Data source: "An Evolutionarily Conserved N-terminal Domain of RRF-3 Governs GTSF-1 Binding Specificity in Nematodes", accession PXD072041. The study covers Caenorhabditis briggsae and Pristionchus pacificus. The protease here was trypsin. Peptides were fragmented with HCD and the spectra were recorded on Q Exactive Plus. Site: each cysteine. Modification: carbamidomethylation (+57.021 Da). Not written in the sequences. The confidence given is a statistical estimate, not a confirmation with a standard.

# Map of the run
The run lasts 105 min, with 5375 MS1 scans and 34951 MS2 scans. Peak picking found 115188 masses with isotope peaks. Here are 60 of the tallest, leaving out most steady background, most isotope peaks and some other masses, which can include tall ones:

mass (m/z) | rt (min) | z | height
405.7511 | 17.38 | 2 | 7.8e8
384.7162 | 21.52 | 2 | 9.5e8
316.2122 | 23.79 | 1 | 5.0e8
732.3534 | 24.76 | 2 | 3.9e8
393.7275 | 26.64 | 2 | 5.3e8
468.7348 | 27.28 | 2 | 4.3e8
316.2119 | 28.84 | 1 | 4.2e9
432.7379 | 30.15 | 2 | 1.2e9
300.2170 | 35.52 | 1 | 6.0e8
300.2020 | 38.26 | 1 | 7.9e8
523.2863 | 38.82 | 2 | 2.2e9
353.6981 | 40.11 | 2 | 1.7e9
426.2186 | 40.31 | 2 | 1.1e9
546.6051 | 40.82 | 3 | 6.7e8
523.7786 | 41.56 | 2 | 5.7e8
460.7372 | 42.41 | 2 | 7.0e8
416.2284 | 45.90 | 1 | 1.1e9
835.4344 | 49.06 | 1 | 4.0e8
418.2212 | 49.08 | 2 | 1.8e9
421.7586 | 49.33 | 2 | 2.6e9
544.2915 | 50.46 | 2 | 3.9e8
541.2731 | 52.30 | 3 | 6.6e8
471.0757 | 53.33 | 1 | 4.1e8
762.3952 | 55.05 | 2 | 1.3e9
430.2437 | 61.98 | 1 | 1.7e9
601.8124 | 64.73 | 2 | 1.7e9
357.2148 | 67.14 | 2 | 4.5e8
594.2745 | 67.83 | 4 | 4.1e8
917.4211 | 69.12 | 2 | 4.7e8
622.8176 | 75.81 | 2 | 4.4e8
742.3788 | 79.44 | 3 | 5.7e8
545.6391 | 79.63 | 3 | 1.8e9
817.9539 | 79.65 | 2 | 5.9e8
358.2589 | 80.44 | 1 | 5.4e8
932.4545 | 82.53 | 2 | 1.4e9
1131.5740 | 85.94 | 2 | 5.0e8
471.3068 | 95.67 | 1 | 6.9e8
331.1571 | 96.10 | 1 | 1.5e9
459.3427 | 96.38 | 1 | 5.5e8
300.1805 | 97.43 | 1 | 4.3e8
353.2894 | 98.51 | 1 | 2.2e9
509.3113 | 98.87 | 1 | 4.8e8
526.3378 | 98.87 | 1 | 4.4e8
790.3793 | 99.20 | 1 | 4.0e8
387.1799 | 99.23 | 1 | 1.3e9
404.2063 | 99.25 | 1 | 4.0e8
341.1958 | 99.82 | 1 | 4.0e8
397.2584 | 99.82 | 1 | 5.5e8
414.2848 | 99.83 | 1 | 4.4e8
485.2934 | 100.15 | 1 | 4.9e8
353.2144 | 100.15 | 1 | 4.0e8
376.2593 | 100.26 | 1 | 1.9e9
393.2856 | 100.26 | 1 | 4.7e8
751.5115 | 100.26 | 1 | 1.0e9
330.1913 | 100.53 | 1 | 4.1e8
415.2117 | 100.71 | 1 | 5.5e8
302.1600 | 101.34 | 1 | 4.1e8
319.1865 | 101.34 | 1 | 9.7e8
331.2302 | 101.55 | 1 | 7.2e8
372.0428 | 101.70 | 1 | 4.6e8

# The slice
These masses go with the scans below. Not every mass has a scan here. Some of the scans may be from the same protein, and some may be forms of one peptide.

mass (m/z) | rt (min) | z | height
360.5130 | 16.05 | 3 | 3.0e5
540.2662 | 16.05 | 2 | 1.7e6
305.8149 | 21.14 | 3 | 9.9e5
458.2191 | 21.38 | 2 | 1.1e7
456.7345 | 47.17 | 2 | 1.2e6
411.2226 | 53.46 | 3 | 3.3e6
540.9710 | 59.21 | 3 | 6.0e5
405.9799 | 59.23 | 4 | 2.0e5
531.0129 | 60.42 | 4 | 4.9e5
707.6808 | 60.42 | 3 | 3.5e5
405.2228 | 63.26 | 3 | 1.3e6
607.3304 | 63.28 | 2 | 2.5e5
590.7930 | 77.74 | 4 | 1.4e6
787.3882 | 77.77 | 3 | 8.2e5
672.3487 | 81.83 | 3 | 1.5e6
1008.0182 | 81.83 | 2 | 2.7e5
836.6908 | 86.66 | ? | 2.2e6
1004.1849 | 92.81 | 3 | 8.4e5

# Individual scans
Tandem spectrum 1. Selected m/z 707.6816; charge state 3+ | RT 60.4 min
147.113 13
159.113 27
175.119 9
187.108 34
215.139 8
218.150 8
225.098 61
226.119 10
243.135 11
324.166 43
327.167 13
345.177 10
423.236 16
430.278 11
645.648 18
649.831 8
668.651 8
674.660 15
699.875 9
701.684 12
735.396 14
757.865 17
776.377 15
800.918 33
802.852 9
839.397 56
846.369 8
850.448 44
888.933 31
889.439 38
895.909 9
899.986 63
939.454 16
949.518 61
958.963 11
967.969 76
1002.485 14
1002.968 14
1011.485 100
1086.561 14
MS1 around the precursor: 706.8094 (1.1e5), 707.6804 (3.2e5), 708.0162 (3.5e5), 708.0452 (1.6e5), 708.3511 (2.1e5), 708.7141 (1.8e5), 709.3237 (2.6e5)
Interpretation: VSGTVYTDRGDEHLEMLAK
How sure: almost certain, 99%
Assignments:
- 147.113: y1
- 218.150: y2
- 649.831: y11++
- 757.865: y13++
- 839.397: y14++
- 888.933: y15++
- 939.454: y16++
- 967.969: y17++
- 645.648: y17+++
- 1011.485: y18++
- 674.660: y18+++
- 187.108: b2
- 345.177: b4
- 895.909: b16++
- 958.963: y17-H2O++
- 1002.485: y18-H2O++
- 1002.968: y18-NH3++
- 226.119: b3-H2O
- 327.167: b4-H2O
- 159.113: a2
- 701.684: precursor-H2O+++
- 215.139: internal LE-CO
- 243.135: internal LE
- 889.439: y15++ isotope

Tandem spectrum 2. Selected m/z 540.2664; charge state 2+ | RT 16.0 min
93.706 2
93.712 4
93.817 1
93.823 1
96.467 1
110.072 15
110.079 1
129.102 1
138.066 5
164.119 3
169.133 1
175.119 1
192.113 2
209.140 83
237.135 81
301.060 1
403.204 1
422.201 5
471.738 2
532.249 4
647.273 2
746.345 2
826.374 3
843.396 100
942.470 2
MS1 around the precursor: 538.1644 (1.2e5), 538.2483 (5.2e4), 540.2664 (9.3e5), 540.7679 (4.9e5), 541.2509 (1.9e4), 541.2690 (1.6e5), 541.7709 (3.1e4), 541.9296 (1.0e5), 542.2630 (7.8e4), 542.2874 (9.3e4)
Interpretation: HVPVDENNR
How sure: almost certain, 99%
Assignments:
- 175.119: y1
- 403.204: y3
- 532.249: y4
- 647.273: y5
- 746.345: y6
- 843.396: y7
- 422.201: y7++
- 942.470: y8
- 471.738: y8++
- 237.135: b2
- 826.374: y7-NH3
- 209.140: a2
- 110.072: imm(H)

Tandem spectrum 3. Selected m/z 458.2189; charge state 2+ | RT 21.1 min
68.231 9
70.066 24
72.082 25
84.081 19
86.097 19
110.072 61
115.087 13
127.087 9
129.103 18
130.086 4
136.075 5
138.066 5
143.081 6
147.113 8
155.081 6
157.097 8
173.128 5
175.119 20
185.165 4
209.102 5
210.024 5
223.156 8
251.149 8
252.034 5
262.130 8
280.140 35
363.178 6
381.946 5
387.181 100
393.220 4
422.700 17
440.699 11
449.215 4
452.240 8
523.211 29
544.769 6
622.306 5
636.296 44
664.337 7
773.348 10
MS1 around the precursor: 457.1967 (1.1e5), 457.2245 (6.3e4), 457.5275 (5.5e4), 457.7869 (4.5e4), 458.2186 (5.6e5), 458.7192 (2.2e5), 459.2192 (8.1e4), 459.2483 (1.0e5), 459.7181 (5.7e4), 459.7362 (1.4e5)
Interpretation: AAHLCGMR
How sure: almost certain, 99%
Assignments:
- 175.119: y1
- 363.178: y3
- 523.211: y4
- 636.296: y5
- 773.348: y6
- 387.181: y6++
- 422.700: y7++
- 143.081: b2
- 280.140: b3
- 393.220: b4
- 262.130: b3-H2O
- 115.087: a2
- 449.215: precursor-H2O++
- 209.102: internal AH
- 223.156: internal HL-CO
- 251.149: internal HL
- 86.097: imm(L/I)
- 110.072: imm(H)

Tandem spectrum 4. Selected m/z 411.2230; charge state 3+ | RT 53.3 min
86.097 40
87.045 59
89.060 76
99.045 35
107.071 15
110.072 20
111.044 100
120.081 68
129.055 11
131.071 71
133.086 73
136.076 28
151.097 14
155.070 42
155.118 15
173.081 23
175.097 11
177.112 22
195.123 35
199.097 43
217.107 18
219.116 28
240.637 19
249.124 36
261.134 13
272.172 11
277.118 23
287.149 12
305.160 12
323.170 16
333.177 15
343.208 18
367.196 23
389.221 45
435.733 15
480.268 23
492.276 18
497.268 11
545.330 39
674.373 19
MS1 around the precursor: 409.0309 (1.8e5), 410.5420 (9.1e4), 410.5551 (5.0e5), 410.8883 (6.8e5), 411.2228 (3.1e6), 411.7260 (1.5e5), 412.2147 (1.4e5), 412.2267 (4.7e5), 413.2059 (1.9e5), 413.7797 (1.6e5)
Interpretation: M(ox)VLNLYHAPR isolated at M+2
How sure: more likely than not, 75%
Other possibilities: another sequence or form, less likely, 25%
Assignments:
- 272.172: y2
- 343.208: y3
- 480.268: y4
- 240.637: y4++
- 435.733: y7++
- 492.276: y8++
- 219.116: a2
- 389.221: precursor-CH4SO+++
- 86.097: imm(L/I)
- 110.072: imm(H)
- 136.076: imm(Y)

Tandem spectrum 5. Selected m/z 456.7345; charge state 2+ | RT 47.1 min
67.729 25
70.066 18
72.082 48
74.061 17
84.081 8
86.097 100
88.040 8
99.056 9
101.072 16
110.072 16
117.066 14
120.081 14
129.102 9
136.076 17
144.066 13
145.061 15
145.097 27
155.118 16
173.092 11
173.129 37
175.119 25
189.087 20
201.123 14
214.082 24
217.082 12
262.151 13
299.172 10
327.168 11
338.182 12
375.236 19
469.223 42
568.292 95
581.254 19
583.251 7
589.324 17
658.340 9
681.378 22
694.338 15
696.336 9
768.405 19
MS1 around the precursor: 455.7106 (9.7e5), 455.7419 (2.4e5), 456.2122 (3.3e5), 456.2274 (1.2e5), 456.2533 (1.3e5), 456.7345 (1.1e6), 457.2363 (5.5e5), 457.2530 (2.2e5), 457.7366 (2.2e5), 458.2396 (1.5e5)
Interpretation: GSSIVMYR
How sure: almost certain, 99%
Assignments:
- 175.119: y1
- 338.182: y2
- 469.223: y3
- 568.292: y4
- 681.378: y5
- 768.405: y6
- 145.061: b2
- 214.082: b3-H2O
- 327.168: b4-H2O
- 117.066: a2
- 173.129: internal SI-CO
- 201.123: internal SI
- 72.082: imm(V)
- 86.097: imm(L/I)
- 136.076: imm(Y)

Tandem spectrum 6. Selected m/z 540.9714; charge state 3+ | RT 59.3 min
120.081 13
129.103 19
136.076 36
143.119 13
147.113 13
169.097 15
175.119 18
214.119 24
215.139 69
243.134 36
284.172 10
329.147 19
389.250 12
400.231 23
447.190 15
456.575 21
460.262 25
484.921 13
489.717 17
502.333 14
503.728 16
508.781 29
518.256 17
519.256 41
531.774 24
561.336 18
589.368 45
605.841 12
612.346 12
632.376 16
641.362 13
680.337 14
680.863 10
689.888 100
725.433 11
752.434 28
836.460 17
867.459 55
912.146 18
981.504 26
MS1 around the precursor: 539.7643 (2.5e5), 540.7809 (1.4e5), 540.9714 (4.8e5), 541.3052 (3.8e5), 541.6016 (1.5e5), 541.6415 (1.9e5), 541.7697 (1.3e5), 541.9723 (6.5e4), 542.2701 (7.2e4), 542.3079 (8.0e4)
Interpretation: LEPAKEDILQSIHK
How sure: almost certain, 99%
Assignments:
- 147.113: y1
- 284.172: y2
- 612.346: y5
- 725.433: y6
- 605.841: y10++
- 641.362: y11++
- 689.888: y12++
- 460.262: y12+++
- 243.134: b2
- 129.103: y1-H2O
- 215.139: a2
Probably mixed in: VNDYSLTIR, charge 2, m/z 540.79; its peaks: y1 175.119, b2 214.119, b3 329.147, y3 389.250, y4 502.333, y5 589.368, y6 752.434, y7 867.459, y8 981.504

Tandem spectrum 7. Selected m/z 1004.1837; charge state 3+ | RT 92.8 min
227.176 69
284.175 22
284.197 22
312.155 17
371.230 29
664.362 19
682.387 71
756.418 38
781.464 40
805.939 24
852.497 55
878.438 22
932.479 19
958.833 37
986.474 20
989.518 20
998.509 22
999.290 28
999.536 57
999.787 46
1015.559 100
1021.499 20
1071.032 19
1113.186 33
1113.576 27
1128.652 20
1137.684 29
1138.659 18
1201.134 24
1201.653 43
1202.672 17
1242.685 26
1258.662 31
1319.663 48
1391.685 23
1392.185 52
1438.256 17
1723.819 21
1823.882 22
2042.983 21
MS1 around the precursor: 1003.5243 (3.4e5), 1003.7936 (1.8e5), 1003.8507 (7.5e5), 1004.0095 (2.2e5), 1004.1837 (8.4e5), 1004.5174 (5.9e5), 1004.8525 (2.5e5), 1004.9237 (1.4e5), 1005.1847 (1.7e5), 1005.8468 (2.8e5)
Interpretation: LLGSPDVSVVAFTSDDYNIYAVGDLLHK isolated at M+2
How sure: highly likely, 90%
Assignments:
- 284.175: y2
- 781.464: y7
- 852.497: y8
- 1015.559: y9
- 1128.652: y10
- 1242.685: y11
- 1823.882: y16
- 1021.499: y18++
- 1071.032: y19++
- 1319.663: y24++
- 1391.685: y26++
- 227.176: b2
- 284.197: b3
- 371.230: b4
- 664.362: b7-H2O
- 312.155: internal PDV
- 1392.185: y26++ isotope

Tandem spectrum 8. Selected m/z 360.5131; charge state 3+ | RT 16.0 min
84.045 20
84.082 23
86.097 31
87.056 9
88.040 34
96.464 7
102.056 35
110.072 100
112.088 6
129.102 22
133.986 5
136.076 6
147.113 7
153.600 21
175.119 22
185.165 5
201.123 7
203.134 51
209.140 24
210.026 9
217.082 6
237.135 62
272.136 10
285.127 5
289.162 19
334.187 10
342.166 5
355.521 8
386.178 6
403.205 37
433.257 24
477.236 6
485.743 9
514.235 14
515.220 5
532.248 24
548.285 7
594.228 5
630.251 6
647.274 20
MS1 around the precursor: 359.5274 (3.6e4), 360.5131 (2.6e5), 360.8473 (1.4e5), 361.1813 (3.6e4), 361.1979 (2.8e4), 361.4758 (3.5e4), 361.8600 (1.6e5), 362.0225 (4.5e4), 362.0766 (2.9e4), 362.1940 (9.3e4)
Same neutral mass as scan 2, in a different charge state and at about the same time. Recurring here: scan 2's b2, y1, y3, y4 and y5.
Interpretation: HVPVDENNR
How sure: almost certain, 99%
Assignments:
- 175.119: y1
- 289.162: y2
- 403.205: y3
- 532.248: y4
- 647.274: y5
- 237.135: b2
- 334.187: b3
- 433.257: b4
- 548.285: b5
- 272.136: y2-NH3
- 386.178: y3-NH3
- 514.235: y4-H2O
- 515.220: y4-NH3
- 630.251: y5-NH3
- 209.140: a2
- 84.045: imm(E-H2O)
- 87.056: imm(N)
- 88.040: imm(D)
- 102.056: imm(E)
- 110.072: imm(H)
- 112.088: imm(R-NH3)

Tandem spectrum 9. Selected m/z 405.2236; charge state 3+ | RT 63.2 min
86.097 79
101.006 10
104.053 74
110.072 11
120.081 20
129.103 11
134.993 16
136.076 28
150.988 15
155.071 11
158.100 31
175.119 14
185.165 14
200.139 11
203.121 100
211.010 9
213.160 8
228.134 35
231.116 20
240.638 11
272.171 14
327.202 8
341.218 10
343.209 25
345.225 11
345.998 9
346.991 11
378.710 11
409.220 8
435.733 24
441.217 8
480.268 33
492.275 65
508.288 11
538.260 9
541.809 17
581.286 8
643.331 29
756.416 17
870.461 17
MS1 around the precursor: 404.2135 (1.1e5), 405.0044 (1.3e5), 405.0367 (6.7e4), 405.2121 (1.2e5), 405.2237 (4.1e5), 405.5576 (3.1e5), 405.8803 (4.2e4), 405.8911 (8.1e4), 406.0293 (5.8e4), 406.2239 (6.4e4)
Interpretation: MVLNLYHAPR
How sure: almost certain, 99%
Assignments:
- 175.119: y1
- 272.171: y2
- 343.209: y3
- 480.268: y4
- 240.638: y4++
- 643.331: y5
- 756.416: y6
- 378.710: y6++
- 870.461: y7
- 435.733: y7++
- 492.275: y8++
- 541.809: y9++
- 231.116: b2
- 441.217: b4-NH3
- 203.121: a2
- 185.165: internal VL-CO
- 200.139: internal LN-CO
- 213.160: internal VL
- 228.134: internal LN
- 327.202: internal VLN
- 341.218: internal LNL
- 86.097: imm(L/I)
- 104.053: imm(M)
- 110.072: imm(H)
- 136.076: imm(Y)

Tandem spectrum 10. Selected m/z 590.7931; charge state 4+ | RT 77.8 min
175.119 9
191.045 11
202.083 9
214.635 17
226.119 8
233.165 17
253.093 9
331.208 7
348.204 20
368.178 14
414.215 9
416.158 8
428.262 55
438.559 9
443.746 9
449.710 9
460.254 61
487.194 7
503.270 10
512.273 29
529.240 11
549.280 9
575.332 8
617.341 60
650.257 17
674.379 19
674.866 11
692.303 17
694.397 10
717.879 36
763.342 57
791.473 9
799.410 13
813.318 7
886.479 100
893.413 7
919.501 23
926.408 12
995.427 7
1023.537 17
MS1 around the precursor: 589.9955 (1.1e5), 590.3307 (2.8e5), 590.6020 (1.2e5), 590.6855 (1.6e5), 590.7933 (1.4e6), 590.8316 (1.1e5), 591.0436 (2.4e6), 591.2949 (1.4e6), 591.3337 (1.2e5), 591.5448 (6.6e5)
Interpretation: IYHDYAYSNPLHPDVFPGVR
How sure: almost certain, 99%
Assignments:
- 175.119: y1
- 331.208: y3
- 428.262: y4
- 214.635: y4++
- 575.332: y5
- 886.479: y8
- 443.746: y8++
- 1023.537: y9
- 512.273: y9++
- 617.341: y11++
- 717.879: y13++
- 799.410: y14++
- 414.215: b3
- 529.240: b4
- 692.303: b5
- 763.342: b6
- 926.408: b7
- 893.413: b15++
- 503.270: y9-H2O++
- 995.427: b8-H2O
- 202.083: internal SN
- 253.093: internal HD
- 348.204: internal PLH
- 416.158: internal YHD
- 487.194: internal HDYA

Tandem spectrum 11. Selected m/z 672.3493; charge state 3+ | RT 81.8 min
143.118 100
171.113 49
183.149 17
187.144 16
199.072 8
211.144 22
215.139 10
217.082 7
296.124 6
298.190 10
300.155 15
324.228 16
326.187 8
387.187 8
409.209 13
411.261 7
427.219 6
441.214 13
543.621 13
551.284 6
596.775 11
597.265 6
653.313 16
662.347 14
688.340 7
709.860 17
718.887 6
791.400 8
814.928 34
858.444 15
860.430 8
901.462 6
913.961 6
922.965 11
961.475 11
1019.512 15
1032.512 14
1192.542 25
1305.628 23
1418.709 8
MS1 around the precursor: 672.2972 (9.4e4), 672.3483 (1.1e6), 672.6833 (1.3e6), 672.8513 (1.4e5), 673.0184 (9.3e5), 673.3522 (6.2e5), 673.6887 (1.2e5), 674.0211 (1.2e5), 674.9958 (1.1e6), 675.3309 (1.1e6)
Interpretation: GIESPIILCATTAHAAFDK
How sure: almost certain, 99%
Assignments:
- 409.209: y3
- 551.284: y5
- 688.340: y6
- 860.430: y8
- 961.475: y9
- 1032.512: y10
- 1192.542: y11
- 596.775: y11++
- 1305.628: y12
- 653.313: y12++
- 1418.709: y13
- 709.860: y13++
- 814.928: y15++
- 858.444: y16++
- 922.965: y17++
- 171.113: b2
- 300.155: b3
- 387.187: b4
- 913.961: y17-H2O++
- 143.118: a2
- 183.149: internal PI-CO
- 199.072: internal ES-H2O
- 211.144: internal PI
- 217.082: internal ES
- 324.228: internal PII
- 411.261: internal SPII
- 427.219: internal IESP

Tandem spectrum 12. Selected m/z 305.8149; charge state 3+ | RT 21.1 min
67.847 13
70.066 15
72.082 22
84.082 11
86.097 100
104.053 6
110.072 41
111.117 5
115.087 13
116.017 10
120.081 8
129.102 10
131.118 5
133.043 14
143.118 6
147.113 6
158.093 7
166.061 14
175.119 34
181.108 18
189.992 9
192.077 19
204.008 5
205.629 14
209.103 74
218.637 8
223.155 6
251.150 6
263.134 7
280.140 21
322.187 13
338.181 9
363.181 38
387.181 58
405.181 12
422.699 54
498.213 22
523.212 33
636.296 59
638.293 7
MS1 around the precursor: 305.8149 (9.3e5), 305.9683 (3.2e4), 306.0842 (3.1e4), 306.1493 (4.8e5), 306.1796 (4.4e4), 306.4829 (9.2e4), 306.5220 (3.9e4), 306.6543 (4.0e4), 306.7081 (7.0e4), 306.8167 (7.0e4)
Same neutral mass as scan 3, in a different charge state and at about the same time. Shared peaks include that scan's b3, y1, y3, y4, y5, y6++ and y7++.
Interpretation: AAHLCGMR
How sure: almost certain, 99%
Assignments:
- 175.119: y1
- 363.181: y3
- 523.212: y4
- 636.296: y5
- 387.181: y6++
- 422.699: y7++
- 280.140: b3
- 158.093: y1-NH3
- 115.087: a2
- 181.108: internal AH-CO
- 209.103: internal AH
- 223.155: internal HL-CO
- 251.150: internal HL
- 322.187: internal AHL
- 86.097: imm(L/I)
- 104.053: imm(M)
- 110.072: imm(H)
- 133.043: imm(C(cam))

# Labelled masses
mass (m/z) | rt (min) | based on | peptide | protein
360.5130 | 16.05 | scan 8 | HVPVDENNR | sphinganine-1-phosphate aldolase (A0A2A6BR12)
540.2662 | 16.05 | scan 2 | HVPVDENNR | sphinganine-1-phosphate aldolase (A0A2A6BR12)
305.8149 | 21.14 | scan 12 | AAHLCGMR | sphinganine-1-phosphate aldolase (A0A2A6BR12)
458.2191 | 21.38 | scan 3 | AAHLCGMR | sphinganine-1-phosphate aldolase (A0A2A6BR12)
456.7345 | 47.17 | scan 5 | GSSIVMYR | sphinganine-1-phosphate aldolase (A0A2A6BR12)
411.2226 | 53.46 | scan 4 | M(ox)VLNLYHAPR isolated at M+2 (uncertain) | sphinganine-1-phosphate aldolase (A0A2A6BR12), if the peptide is right
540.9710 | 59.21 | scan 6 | LEPAKEDILQSIHK | sphinganine-1-phosphate aldolase (A0A2A6BR12)
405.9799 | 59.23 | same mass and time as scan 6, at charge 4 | LEPAKEDILQSIHK | sphinganine-1-phosphate aldolase (A0A2A6BR12)
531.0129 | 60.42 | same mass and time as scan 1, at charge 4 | VSGTVYTDRGDEHLEMLAK | sphinganine-1-phosphate aldolase (A0A2A6BR12)
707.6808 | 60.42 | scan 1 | VSGTVYTDRGDEHLEMLAK | sphinganine-1-phosphate aldolase (A0A2A6BR12)
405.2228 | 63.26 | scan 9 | MVLNLYHAPR | sphinganine-1-phosphate aldolase (A0A2A6BR12)
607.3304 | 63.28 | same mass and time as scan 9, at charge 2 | MVLNLYHAPR | sphinganine-1-phosphate aldolase (A0A2A6BR12)
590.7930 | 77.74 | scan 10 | IYHDYAYSNPLHPDVFPGVR | sphinganine-1-phosphate aldolase (A0A2A6BR12)
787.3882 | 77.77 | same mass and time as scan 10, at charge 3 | IYHDYAYSNPLHPDVFPGVR | sphinganine-1-phosphate aldolase (A0A2A6BR12)
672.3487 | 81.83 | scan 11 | GIESPIILCATTAHAAFDK | sphinganine-1-phosphate aldolase (A0A2A6BR12)
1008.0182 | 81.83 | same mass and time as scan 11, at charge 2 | GIESPIILCATTAHAAFDK | sphinganine-1-phosphate aldolase (A0A2A6BR12)
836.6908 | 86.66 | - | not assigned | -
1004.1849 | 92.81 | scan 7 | LLGSPDVSVVAFTSDDYNIYAVGDLLHK isolated at M+2 | sphinganine-1-phosphate aldolase (A0A2A6BR12)

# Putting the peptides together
- Scans 1, 2, 3, 5, 6, 7, 8, 9, 10, 11 and 12: 9 peptides of sphinganine-1-phosphate aldolase (WBGene00090305, A0A2A6BR12, Pristionchus pacificus). These scans cover residues 551-564, 579-617, 626-635, 664-690, 693-701, 794-801 and 876-903 of its 994 residues. Scan 4 may belong here too.